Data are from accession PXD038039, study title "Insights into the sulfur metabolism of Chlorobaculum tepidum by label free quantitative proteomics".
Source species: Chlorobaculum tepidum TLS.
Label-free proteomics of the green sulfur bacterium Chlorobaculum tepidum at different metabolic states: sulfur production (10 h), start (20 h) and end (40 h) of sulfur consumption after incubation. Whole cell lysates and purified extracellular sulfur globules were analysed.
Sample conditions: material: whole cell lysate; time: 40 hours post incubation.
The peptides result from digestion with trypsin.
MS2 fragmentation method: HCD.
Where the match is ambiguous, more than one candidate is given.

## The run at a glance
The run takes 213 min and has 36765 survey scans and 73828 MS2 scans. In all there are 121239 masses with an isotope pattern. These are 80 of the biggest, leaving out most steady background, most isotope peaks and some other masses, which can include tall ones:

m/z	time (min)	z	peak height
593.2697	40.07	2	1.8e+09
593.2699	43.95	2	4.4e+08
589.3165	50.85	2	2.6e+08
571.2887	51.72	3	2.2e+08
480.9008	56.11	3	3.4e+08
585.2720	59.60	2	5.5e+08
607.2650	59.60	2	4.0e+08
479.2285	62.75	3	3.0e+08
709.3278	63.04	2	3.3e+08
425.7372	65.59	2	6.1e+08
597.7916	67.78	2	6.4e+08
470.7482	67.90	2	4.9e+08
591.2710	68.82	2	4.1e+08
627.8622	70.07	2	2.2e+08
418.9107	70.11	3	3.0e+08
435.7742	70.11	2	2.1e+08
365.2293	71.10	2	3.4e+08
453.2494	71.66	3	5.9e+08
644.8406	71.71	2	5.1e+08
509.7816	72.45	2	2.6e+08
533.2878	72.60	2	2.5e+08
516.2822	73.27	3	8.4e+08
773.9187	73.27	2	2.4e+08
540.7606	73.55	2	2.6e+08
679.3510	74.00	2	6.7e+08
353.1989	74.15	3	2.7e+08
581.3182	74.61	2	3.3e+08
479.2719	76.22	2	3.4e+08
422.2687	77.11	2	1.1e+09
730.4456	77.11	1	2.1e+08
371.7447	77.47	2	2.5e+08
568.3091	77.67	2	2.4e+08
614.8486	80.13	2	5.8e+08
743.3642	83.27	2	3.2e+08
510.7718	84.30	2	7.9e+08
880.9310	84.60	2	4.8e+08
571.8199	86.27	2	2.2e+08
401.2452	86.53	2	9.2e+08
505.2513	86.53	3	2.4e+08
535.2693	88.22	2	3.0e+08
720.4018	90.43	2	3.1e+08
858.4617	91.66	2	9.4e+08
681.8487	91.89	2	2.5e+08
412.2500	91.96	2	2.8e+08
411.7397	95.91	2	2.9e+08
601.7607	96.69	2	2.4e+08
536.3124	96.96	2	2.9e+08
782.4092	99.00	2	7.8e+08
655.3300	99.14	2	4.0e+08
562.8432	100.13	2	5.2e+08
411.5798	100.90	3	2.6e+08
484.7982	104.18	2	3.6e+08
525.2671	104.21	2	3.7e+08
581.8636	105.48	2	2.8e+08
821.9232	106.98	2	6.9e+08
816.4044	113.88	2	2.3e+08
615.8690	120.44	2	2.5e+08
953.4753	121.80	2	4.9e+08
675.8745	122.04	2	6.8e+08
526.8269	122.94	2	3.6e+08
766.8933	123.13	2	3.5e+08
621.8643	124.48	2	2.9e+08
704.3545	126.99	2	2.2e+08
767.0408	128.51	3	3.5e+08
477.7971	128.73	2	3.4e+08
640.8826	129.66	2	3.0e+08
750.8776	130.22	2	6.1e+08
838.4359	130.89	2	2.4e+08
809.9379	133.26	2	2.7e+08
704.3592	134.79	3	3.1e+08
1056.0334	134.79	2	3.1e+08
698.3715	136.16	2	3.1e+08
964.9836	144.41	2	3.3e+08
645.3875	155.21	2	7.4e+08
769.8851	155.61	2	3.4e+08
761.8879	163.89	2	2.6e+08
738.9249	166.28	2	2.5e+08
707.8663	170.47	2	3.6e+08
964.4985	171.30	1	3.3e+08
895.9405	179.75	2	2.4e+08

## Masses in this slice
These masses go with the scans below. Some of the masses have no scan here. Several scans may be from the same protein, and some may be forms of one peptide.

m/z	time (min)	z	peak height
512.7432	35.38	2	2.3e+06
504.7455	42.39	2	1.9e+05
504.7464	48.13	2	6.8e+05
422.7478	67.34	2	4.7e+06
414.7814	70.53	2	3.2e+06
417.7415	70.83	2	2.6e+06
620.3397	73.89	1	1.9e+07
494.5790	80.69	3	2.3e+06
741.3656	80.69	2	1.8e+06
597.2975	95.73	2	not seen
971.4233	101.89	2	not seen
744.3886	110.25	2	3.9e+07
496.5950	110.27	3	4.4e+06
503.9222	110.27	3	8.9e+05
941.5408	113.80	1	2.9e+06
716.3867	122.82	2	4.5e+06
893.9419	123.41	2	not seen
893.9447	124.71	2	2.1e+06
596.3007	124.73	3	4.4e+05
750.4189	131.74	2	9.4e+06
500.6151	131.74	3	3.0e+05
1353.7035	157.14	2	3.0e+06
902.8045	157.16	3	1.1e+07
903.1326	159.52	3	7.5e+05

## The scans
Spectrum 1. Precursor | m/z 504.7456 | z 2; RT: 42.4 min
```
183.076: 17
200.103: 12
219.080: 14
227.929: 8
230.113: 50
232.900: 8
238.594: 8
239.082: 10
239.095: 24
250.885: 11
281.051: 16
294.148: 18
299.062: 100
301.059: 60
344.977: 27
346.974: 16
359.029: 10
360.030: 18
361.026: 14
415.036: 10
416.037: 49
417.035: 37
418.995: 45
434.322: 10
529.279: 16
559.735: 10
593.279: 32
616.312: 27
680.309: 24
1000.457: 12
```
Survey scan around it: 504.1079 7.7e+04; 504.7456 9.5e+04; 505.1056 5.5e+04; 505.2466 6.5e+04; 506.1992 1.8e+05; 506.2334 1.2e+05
Sequence: TGAVSPAMM[Oxidation]K - 0.75 / TGAVSPAM[Oxidation]MK - 0.15
Positional isomers that this scan does not fully resolve.
Labelled peaks (top candidate):
- b3, 230.113
- y2, 294.148
- y5-CH4SO, 529.279
- y5, 593.279
- y6-CH4SO, 616.312
- y6, 680.309

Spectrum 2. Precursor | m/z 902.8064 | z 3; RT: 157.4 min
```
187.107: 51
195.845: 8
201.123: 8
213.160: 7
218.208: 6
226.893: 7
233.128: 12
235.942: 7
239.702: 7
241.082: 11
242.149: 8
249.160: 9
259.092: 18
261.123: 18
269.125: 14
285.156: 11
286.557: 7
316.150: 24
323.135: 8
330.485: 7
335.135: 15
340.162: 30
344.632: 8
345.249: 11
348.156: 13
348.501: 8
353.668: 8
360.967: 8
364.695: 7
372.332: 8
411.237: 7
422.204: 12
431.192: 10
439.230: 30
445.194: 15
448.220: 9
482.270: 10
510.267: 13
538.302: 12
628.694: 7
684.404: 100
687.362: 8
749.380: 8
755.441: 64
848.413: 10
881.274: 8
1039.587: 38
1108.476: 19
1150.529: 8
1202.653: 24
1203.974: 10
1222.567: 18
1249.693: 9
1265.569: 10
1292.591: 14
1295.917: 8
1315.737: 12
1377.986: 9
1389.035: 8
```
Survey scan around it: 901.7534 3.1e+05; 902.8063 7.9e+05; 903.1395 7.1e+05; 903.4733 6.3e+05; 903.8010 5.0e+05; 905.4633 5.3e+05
Sequence: SVEEPYSTTGGLAVLYGNLAPNGAVVK - 0.90
Labelled peaks:
- b2, 187.107
- int(VL), 213.160
- int(PY-CO), 233.128
- int(EE-H2O), 241.082
- int(GLA), 242.149
- int(EE), 259.092
- int(PY), 261.123
- int(PNG), 269.125
- int(GNL), 285.156
- b3, 316.150
- int(YGN), 335.135
- int(APNG), 340.162
- y3, 345.249
- int(PYS), 348.156
- int(PNGAV), 439.230
- b4, 445.194
- int(LYGN), 448.220
- y7, 684.404
- y8, 755.441
- y11, 1039.587
- b11, 1108.476
- y12, 1202.653
- b13, 1292.591
- y13, 1315.737

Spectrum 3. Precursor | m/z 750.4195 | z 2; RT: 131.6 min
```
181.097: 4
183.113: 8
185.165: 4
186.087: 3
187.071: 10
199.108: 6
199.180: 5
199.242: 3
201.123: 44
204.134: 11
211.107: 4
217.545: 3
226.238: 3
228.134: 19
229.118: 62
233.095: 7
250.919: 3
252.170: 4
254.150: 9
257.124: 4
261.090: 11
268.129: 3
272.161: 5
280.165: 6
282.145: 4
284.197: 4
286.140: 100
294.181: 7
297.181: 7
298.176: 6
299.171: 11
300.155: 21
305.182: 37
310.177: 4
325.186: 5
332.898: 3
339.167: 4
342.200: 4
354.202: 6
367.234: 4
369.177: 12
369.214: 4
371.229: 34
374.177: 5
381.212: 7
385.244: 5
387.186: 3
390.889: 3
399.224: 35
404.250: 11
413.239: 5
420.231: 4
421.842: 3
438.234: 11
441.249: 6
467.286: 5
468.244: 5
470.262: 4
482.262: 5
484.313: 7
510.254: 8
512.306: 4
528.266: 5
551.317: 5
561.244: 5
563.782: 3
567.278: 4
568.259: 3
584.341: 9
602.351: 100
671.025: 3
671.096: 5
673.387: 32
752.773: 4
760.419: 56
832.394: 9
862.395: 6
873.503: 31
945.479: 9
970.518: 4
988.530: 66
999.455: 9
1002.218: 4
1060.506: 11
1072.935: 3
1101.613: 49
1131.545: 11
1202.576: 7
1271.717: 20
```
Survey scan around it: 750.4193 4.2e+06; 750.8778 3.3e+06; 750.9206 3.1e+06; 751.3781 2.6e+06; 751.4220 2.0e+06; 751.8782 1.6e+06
Sequence: VEGLLDLSAPTVTGK - 0.99
Labelled peaks:
- int(PT-H2O), 181.097
- int(EG), 187.071
- int(PT), 199.108
- a2, 201.123
- y2, 204.134
- b2-H2O, 211.107
- b2, 229.118
- int(LSA-H2O), 254.150
- b3-H2O, 268.129
- int(LSA), 272.161
- int(PTV-H2O), 280.165
- int(EGL-H2O), 282.145
- int(GLL), 284.197
- b3, 286.140
- int(PTV), 298.176
- int(EGL), 300.155
- y3, 305.182
- int(LLD), 342.200
- int(LSAP), 369.214
- a4, 371.229
- b4-H2O, 381.212
- int(DLSA), 387.186
- b4, 399.224
- y4, 404.250
- int(EGLL), 413.239
- a5, 484.313
- b5, 512.306
- y6-H2O, 584.341
- y6, 602.351
- y7, 673.387
- y8, 760.419
- y9, 873.503
- y10-H2O, 970.518
- y10, 988.530
- y11, 1101.613
- y13, 1271.717
Looks chimeric with: LNAAADLGNGYFFK [z=2] - b2 228.134, y2 294.181, b3 299.171, y3 441.249, y7 832.394, y8 945.479, b11 1060.506, y10 1131.545, y11 1202.576

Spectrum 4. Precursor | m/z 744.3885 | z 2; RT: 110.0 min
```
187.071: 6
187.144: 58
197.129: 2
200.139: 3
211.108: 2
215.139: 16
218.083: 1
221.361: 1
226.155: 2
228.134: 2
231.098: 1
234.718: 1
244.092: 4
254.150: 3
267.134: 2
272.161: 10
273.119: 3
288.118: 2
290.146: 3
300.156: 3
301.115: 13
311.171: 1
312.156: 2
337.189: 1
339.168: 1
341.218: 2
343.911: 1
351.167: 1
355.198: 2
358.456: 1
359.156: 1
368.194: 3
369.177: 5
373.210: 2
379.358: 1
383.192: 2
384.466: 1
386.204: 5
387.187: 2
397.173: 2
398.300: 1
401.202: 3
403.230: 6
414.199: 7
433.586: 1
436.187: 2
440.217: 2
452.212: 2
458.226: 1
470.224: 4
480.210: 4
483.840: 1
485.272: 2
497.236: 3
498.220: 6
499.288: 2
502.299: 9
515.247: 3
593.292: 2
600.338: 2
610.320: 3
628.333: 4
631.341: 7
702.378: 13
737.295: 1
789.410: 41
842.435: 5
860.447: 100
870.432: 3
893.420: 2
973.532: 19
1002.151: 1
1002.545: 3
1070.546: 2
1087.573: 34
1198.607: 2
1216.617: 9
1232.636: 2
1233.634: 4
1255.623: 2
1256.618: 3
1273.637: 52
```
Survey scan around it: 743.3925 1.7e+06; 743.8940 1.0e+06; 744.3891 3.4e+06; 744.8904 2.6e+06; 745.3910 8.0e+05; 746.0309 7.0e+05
Sequence: TLGENIASAEVLDR - 0.99
Labelled peaks:
- int(GE), 187.071
- a2, 187.144
- b2-H2O, 197.129
- int(NI-CO), 200.139
- b2, 215.139
- int(NI), 228.134
- int(EN), 244.092
- b3-H2O, 254.150
- b3, 272.161
- y2-NH3, 273.119
- int(SAE), 288.118
- y2, 290.146
- int(LGE), 300.156
- int(GEN), 301.115
- int(ASAE), 359.156
- a4, 373.210
- b4-H2O, 383.192
- y3-NH3, 386.204
- int(SAEV), 387.187
- b4, 401.202
- y3, 403.230
- int(LGEN), 414.199
- y4-NH3, 485.272
- b5-H2O, 497.236
- b5-NH3, 498.220
- y4, 502.299
- b5, 515.247
- a6, 600.338
- b6-H2O, 610.320
- b6, 628.333
- y5, 631.341
- y6, 702.378
- y7, 789.410
- y8-H2O, 842.435
- y8, 860.447
- y9, 973.532
- y10-NH3, 1070.546
- y10, 1087.573
- y11, 1216.617
- y12-H2O, 1255.623
- y12-NH3, 1256.618
- y12, 1273.637

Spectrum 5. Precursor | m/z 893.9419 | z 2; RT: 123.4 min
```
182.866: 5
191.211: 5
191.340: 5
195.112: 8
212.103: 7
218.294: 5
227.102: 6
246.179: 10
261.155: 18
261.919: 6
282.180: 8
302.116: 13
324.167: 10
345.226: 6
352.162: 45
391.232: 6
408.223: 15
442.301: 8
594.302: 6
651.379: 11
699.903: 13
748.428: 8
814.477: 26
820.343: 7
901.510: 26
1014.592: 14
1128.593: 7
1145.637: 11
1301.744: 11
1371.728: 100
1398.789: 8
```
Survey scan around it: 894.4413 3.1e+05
Sequence: GGPGM[Oxidation]PEMLSPTSAIIGR - 0.90
Labelled peaks:
- b3, 212.103
- int(PE), 227.102
- int(PGM[Oxidation]), 302.116
- y3, 345.226
- b5-CH4SO, 352.162
- y8, 814.477
- y9, 901.510
- y10, 1014.592
- y11, 1145.637
- y13, 1371.728

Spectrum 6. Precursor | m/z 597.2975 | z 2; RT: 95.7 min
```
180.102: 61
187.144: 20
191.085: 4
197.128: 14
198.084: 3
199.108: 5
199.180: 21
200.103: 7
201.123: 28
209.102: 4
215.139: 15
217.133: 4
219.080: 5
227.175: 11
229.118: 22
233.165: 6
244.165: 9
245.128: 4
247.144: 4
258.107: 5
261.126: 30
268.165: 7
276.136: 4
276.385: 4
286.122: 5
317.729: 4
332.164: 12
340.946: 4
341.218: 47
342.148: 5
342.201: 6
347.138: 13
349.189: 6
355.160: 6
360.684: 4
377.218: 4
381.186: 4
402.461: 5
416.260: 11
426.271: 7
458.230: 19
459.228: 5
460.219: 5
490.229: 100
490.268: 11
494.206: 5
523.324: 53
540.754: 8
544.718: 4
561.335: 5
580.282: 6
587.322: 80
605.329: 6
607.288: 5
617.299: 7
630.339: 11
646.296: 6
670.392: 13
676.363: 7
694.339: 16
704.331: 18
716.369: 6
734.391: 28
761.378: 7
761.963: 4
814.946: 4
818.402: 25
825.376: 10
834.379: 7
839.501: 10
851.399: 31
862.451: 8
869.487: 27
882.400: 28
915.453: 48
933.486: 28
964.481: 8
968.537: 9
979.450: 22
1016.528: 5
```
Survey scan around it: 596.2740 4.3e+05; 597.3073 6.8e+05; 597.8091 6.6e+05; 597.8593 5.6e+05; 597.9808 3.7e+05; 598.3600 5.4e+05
Sequence: ITPGMMM[Oxidation]GALR - 0.55 / ITPGMM[Oxidation]MGALR - 0.40
Positional isomers that this scan does not fully resolve.
Labelled peaks (top candidate):
- a2, 187.144
- b2-H2O, 197.128
- b2, 215.139
- int(PGM), 286.122
- y4, 416.260
- y9-CH4SO^2, 458.230
- y9^2, 490.229
- y10^2, 540.754
- y6-CH4SO, 630.339
- y6, 694.339
- y7-CH4SO, 761.378
- y8-CH4SO, 818.402
- y7, 825.376
- y8, 882.400
- y9-CH4SO, 915.453
- y9, 979.450
Looks chimeric with: IM[Oxidation]AQFPPM[Oxidation]VK [z=2] - b2 261.126, b3 332.164, b4 460.219, y4 490.268, y5 587.322, b5 607.288, y6 734.391, y7 862.451, y8 933.486

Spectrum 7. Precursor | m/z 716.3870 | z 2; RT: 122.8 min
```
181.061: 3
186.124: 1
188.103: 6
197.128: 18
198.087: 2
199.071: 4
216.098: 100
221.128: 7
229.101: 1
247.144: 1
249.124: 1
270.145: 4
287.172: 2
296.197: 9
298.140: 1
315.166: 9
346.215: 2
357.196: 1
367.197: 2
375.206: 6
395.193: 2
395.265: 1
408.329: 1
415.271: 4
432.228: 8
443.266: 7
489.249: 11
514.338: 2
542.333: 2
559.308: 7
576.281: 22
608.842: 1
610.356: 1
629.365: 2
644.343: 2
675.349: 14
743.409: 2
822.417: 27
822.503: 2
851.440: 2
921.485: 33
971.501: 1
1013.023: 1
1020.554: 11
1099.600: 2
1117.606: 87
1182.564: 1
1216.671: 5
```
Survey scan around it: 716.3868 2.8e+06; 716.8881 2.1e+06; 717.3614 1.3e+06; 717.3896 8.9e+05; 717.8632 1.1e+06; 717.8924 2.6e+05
Sequence: TNVPVVFVSGGPMK - 0.99
Labelled peaks:
- a2, 188.103
- int(VP), 197.128
- b2-H2O, 198.087
- b2-NH3, 199.071
- b2, 216.098
- int(PM), 229.101
- int(VF), 247.144
- a3, 287.172
- int(VPV), 296.197
- b3-NH3, 298.140
- b3, 315.166
- int(VVF), 346.215
- y3-H2O, 357.196
- y3, 375.206
- b4-NH3, 395.193
- int(VPVV), 395.265
- y4, 432.228
- int(PVVF), 443.266
- y5, 489.249
- int(PVVFV), 542.333
- y11^2, 559.308
- y6, 576.281
- y12^2, 608.842
- b6, 610.356
- int(PVVFVS), 629.365
- y7, 675.349
- y8, 822.417
- y9, 921.485
- y10, 1020.554
- y11-H2O, 1099.600
- y11, 1117.606
- y12, 1216.671

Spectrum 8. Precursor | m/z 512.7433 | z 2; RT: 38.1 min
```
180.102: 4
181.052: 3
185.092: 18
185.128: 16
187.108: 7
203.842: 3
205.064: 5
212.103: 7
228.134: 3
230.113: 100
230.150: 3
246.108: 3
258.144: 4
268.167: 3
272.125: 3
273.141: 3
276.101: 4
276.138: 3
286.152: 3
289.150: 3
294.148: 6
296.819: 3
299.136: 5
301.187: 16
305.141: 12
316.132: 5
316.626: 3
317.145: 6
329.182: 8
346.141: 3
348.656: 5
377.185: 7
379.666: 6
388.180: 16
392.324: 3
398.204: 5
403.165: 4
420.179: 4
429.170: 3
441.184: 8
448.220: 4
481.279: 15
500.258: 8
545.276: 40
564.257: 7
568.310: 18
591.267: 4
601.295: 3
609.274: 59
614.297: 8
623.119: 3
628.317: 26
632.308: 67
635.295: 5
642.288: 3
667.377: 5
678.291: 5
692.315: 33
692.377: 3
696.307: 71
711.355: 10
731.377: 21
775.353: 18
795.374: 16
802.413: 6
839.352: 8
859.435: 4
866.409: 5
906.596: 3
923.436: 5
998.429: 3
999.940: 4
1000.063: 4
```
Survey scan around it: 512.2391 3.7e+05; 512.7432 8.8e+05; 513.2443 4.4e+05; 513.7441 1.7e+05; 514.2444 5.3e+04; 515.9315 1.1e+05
Sequence: TGAVSPAM[Oxidation]M[Oxidation]K - 0.99
Labelled peaks:
- b3-H2O, 212.103
- int(GAV), 228.134
- b3, 230.113
- y2-CH4SO, 230.150
- int(AVS), 258.144
- y5-CH4SO^2, 273.141
- y2-H2O, 276.138
- y2, 294.148
- a4, 301.187
- y5^2, 305.141
- int(PAM[Oxidation]), 316.132
- b4, 329.182
- y6^2, 348.656
- y3-CH4SO, 377.185
- b5-H2O, 398.204
- int(SPAM[Oxidation]), 403.165
- y3, 441.184
- y4-CH4SO, 448.220
- y5-CH4SO, 545.276
- y5, 609.274
- y6-CH4SO, 632.308
- y6-H2O, 678.291
- y6, 696.307
- y7-CH4SO, 731.377
- y7, 795.374
- y8-CH4SO, 802.413
- y9-CH4SO, 859.435
- y8, 866.409
- y9, 923.436

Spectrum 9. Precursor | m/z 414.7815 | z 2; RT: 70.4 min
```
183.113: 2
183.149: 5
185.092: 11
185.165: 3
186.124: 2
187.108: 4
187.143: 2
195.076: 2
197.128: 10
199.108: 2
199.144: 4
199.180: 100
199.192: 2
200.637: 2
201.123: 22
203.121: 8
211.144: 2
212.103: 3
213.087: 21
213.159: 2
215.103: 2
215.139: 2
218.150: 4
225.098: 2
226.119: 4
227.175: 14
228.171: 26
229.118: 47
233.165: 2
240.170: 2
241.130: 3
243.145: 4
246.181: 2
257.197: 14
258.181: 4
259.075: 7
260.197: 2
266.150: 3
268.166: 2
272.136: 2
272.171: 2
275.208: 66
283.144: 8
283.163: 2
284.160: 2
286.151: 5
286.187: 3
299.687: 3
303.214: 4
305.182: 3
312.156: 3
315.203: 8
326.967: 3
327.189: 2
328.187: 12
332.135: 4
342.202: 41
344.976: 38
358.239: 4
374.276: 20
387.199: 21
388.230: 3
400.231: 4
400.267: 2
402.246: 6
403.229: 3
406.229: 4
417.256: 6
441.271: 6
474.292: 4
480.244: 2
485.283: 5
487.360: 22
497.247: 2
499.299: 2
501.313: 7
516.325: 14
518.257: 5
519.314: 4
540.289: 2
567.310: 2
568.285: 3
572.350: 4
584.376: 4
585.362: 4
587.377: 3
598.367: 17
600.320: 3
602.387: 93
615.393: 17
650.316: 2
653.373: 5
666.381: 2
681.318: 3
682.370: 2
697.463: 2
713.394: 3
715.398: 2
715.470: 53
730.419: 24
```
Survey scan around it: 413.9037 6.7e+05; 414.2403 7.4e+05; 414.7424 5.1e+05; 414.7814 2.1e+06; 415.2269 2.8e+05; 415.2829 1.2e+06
Sequence: IIDLVKK - 0.99
Labelled peaks:
- int(LV-CO), 185.165
- a2, 199.180
- int(ID-CO), 201.123
- int(LV), 213.159
- b2, 227.175
- int(VK), 228.171
- int(ID), 229.118
- y2-H2O, 257.197
- y2-NH3, 258.181
- y2, 275.208
- int(DLV), 328.187
- b3, 342.202
- y6^2, 358.239
- y3, 374.276
- int(IDLV), 441.271
- y4, 487.360
- y5-H2O, 584.376
- y5-NH3, 585.362
- y5, 602.387
- y6-H2O, 697.463
- y6, 715.470

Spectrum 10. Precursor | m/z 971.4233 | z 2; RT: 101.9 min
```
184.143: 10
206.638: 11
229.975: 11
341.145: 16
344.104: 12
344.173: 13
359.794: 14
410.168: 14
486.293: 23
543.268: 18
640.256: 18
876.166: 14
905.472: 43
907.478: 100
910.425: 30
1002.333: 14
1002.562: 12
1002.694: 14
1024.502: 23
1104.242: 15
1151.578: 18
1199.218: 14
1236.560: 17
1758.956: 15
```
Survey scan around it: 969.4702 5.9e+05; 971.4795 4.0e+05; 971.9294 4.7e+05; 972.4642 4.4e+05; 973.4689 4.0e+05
Sequence: no reliable match

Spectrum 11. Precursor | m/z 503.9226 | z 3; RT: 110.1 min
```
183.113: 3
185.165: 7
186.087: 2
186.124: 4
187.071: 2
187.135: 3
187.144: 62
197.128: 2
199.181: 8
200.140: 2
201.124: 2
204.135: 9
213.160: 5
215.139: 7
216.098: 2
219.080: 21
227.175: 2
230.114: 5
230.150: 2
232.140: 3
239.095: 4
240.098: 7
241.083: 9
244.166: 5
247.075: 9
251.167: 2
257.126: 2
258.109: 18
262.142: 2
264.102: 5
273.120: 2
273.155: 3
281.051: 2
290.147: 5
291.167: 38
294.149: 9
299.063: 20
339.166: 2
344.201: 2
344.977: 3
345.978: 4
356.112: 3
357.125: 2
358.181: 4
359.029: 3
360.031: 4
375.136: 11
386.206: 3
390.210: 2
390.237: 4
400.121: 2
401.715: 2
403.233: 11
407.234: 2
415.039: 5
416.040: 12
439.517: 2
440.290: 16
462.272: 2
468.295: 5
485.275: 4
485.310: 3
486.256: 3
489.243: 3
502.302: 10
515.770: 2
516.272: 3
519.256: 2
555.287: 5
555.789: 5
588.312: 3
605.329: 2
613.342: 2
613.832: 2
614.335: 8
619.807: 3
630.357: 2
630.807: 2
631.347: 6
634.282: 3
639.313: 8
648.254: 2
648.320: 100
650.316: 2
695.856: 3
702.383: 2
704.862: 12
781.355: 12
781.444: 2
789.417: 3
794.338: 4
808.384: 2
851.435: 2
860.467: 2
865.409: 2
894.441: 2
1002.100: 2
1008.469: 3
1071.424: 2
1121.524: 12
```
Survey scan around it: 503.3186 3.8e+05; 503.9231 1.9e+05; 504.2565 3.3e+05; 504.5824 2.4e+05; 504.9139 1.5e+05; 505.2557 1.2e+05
Compared with scan 4, this peptide measures about 21.98 Da heavier. The peaks in common include scan 4's b2, y2, y3, y4, y5, y6 and y7. Shifted by that mass: that scan's b6 to 650.316.
Sequence: TLGENIASAEVLDR, carrying a sodium ion in place of a proton (+21.982 Da) at an undetermined site - 0.90
Labelled peaks:
- a2, 187.144
- b2-H2O, 197.128
- b2, 215.139
- int(ASA), 230.114
- a3, 244.166
- y2-NH3, 273.120
- y2, 290.147
- y3-NH3, 386.206
- y3, 403.233
- y4-NH3, 485.275
- y4, 502.302
- y5-H2O, 613.342
- y11^2, 619.807
- y5, 631.347
- y12-H2O^2, 639.313
- y12^2, 648.320
- b6, 650.316
- y13-H2O^2, 695.856
- y6, 702.383
- y13^2, 704.862
- y7, 789.417
- b8, 808.384
- b10, 1008.469

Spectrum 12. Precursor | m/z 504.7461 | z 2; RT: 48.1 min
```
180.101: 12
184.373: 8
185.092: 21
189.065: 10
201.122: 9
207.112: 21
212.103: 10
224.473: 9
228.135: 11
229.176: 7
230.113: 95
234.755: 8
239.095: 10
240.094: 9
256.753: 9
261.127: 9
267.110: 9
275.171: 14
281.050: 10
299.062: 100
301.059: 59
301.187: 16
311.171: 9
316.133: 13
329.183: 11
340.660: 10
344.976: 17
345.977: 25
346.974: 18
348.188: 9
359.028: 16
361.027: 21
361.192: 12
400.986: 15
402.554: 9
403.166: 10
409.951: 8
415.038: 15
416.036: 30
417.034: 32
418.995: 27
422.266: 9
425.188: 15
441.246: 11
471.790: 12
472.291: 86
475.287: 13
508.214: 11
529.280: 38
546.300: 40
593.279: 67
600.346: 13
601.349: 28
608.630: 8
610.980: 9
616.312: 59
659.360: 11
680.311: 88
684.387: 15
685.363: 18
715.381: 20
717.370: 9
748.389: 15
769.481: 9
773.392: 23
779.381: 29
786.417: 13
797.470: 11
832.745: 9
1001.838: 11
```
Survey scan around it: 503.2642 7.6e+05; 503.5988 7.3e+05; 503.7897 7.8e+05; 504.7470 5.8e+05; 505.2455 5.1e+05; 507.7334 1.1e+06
Relative to scan 8, this peptide measures about 15.99 Da lighter. The peaks in common include scan 8's b3 and b4. Shifted by that mass, divided by the ion's charge: scan 8's y3 to 425.188, y5 to 593.279, y6 to 680.311, y6^2 to 340.660, y7 to 779.381.
Sequence: TGAVSPAM[Oxidation]MK - 0.55 / TGAVSPAMM[Oxidation]K - 0.35
Positional isomers that this scan does not fully resolve.
Labelled peaks (top candidate):
- b3-H2O, 212.103
- int(GAV), 228.135
- b3, 230.113
- y2-NH3, 261.127
- a4, 301.187
- b4-H2O, 311.171
- int(PAM[Oxidation]), 316.133
- b4, 329.183
- y6^2, 340.660
- y3-CH4SO, 361.192
- int(SPAM[Oxidation]), 403.166
- y3, 425.188
- y5-CH4SO, 529.280
- y5, 593.279
- y6-CH4SO, 616.312
- y6, 680.311
- y7-CH4SO, 715.381
- y7, 779.381
- y8-CH4SO, 786.417

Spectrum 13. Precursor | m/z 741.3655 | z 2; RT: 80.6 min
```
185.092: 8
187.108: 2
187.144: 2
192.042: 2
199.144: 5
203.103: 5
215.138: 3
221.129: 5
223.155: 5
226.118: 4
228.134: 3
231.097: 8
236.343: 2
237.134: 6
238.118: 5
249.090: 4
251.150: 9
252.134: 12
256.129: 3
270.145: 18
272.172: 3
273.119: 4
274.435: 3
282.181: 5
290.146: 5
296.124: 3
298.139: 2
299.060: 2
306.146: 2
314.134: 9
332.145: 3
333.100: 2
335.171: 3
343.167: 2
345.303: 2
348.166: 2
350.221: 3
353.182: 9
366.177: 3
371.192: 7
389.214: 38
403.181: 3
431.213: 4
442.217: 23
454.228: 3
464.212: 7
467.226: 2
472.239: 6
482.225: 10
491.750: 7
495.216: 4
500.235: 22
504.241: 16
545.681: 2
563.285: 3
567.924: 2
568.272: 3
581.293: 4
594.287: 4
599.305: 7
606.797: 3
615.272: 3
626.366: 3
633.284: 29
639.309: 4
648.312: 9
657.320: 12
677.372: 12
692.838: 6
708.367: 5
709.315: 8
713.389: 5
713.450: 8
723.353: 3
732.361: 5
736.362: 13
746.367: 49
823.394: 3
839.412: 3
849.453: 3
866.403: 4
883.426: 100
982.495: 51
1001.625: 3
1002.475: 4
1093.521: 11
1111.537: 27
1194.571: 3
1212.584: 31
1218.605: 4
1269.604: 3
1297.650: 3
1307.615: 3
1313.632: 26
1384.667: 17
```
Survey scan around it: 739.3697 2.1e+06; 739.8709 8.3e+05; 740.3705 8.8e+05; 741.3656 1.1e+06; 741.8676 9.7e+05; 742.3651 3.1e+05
Sequence: PATTEVHIEDVDR - 0.99
Labelled peaks:
- int(TT-H2O), 185.092
- int(TT), 203.103
- int(HI-CO), 223.155
- int(TE), 231.097
- int(VH), 237.134
- int(HI), 251.150
- b3-H2O, 252.134
- b3, 270.145
- y2-NH3, 273.119
- y2, 290.146
- int(TTE-H2O), 314.134
- int(TTE), 332.145
- int(EVH-H2O), 348.166
- int(VHI), 350.221
- b4-H2O, 353.182
- int(EVH), 366.177
- b4, 371.192
- y3, 389.214
- int(ATTE), 403.181
- int(TTEV), 431.213
- y7^2, 442.217
- int(TEVH), 467.226
- a5, 472.239
- b5-H2O, 482.225
- y8^2, 491.750
- int(HIED), 495.216
- b5, 500.235
- y4, 504.241
- b6-H2O, 581.293
- b6, 599.305
- y10^2, 606.797
- y5-H2O, 615.272
- y5, 633.284
- y11-H2O^2, 648.312
- y11^2, 657.320
- y12^2, 692.838
- a7, 708.367
- precursor-H2O^2, 732.361
- b7, 736.362
- y6, 746.367
- b8, 849.453
- y7-NH3, 866.403
- y7, 883.426
- y8, 982.495
- b10, 1093.521
- y9, 1111.537
- y10-H2O, 1194.571
- y10, 1212.584
- b12, 1307.615
- y11, 1313.632
- y12, 1384.667

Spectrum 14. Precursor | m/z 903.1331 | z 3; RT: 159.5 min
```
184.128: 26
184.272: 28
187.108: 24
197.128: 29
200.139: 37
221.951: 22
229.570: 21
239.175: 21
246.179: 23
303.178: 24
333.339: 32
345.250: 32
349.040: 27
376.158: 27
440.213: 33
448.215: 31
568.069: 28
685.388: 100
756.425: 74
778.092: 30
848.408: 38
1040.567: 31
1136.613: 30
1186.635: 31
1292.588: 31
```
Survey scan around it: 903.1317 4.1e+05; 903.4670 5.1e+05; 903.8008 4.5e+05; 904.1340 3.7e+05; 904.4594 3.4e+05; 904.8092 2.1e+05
Compared with scan 2, the neutral mass is about 0.98 Da heavier. Shared peaks include scan 2's b2 and y3. Moved by the same mass: scan 2's y7 to 685.388, y8 to 756.425, y11 to 1040.567.
Sequence: SVEEPYSTTGGLAVLYGNLAPN[Deamidated]GAVVK - 0.85
Labelled peaks:
- b2, 187.108
- y2, 246.179
- y3, 345.250
- int(PN[Deamidated]GAV), 440.213
- y7, 685.388
- y8, 756.425
- y11, 1040.567

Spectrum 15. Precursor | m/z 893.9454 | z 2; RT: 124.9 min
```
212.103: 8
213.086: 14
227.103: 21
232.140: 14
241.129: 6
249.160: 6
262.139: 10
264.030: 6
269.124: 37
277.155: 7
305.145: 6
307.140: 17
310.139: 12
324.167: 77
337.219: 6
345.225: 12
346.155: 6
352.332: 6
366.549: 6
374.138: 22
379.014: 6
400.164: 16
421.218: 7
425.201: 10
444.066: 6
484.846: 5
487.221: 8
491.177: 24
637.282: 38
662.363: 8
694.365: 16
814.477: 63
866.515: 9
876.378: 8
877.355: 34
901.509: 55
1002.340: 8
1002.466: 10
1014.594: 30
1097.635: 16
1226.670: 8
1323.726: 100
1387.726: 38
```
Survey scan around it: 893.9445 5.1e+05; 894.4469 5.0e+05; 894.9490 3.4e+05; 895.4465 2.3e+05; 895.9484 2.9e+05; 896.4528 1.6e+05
Same precursor as scan 5, but 2 min later. A modification may sit on another residue here, which would move the fragments between the two sites. The peaks in common include that scan's b3, y3, y8, y9 and y10.
Sequence: GGPGMPEM[Oxidation]LSPTSAIIGR - 0.90
Labelled peaks:
- b3, 212.103
- y2, 232.140
- a4, 241.129
- b4, 269.124
- y3, 345.225
- int(PEM[Oxidation]), 374.138
- b5, 400.164
- int(PEM[Oxidation]L), 487.221
- y13-CH4SO^2, 662.363
- y13^2, 694.365
- y8, 814.477
- y9, 901.509
- y10, 1014.594
- y11-CH4SO, 1097.635
- y12-CH4SO, 1226.670
- y13-CH4SO, 1323.726
- y13, 1387.726

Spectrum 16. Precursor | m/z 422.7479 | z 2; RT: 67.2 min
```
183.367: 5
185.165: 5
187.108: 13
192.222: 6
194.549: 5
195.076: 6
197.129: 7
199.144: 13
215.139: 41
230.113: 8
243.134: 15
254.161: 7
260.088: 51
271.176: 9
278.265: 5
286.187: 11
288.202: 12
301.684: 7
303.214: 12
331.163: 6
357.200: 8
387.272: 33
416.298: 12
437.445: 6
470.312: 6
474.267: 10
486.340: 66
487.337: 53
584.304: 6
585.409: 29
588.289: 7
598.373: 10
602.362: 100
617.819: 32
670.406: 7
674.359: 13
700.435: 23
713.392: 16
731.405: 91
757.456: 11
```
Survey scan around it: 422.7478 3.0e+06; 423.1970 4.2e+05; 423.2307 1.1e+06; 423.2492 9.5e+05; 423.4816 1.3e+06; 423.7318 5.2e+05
Sequence: SGDVVVIR - 0.99
Labelled peaks:
- b3, 260.088
- y2-NH3, 271.176
- y2, 288.202
- y3, 387.272
- y4, 486.340
- y5, 585.409
- y6, 700.435
- y7, 757.456

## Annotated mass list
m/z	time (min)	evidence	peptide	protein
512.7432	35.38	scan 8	TGAVSPAM[Oxidation]M[Oxidation]K	ilvD
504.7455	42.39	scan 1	TGAVSPAMM[Oxidation]K (site uncertain)	ilvD
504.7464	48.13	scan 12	TGAVSPAM[Oxidation]MK (site uncertain)	ilvD
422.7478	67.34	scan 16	SGDVVVIR	ilvD
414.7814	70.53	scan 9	IIDLVKK	ilvD
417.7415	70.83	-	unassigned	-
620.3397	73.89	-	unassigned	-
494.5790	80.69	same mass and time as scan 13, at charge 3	PATTEVHIEDVDR	ilvD
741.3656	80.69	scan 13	PATTEVHIEDVDR	ilvD
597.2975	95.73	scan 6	ITPGMMM[Oxidation]GALR (site uncertain)	ilvD
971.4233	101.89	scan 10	unassigned	-
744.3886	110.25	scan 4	TLGENIASAEVLDR	ilvD
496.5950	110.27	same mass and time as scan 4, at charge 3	TLGENIASAEVLDR	ilvD
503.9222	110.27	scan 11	TLGENIASAEVLDR with a sodium ion in place of a proton (+21.982 Da); the site is not settled	ilvD
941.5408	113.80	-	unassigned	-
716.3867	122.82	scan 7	TNVPVVFVSGGPMK	ilvD
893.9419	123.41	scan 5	GGPGM[Oxidation]PEMLSPTSAIIGR	ilvD
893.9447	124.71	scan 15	GGPGMPEM[Oxidation]LSPTSAIIGR	ilvD
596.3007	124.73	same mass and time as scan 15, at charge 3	GGPGMPEM[Oxidation]LSPTSAIIGR	ilvD
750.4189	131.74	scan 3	VEGLLDLSAPTVTGK	ilvD
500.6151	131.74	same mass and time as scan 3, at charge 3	VEGLLDLSAPTVTGK	ilvD
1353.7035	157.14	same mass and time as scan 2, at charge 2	SVEEPYSTTGGLAVLYGNLAPNGAVVK	ilvD
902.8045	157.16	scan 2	SVEEPYSTTGGLAVLYGNLAPNGAVVK	ilvD
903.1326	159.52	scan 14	SVEEPYSTTGGLAVLYGNLAPN[Deamidated]GAVVK	ilvD

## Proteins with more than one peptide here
- Scans 1, 2, 3, 4, 5, 6, 7, 8, 9, 11, 12, 13, 14, 15 and 16: 10 peptides of Dihydroxy-acid dehydratase (ilvD, Q8KER4). These scans cover residues 124-148, 238-244, 308-320, 334-362, 367-403, 428-435 and 441-458 of its 560 residues.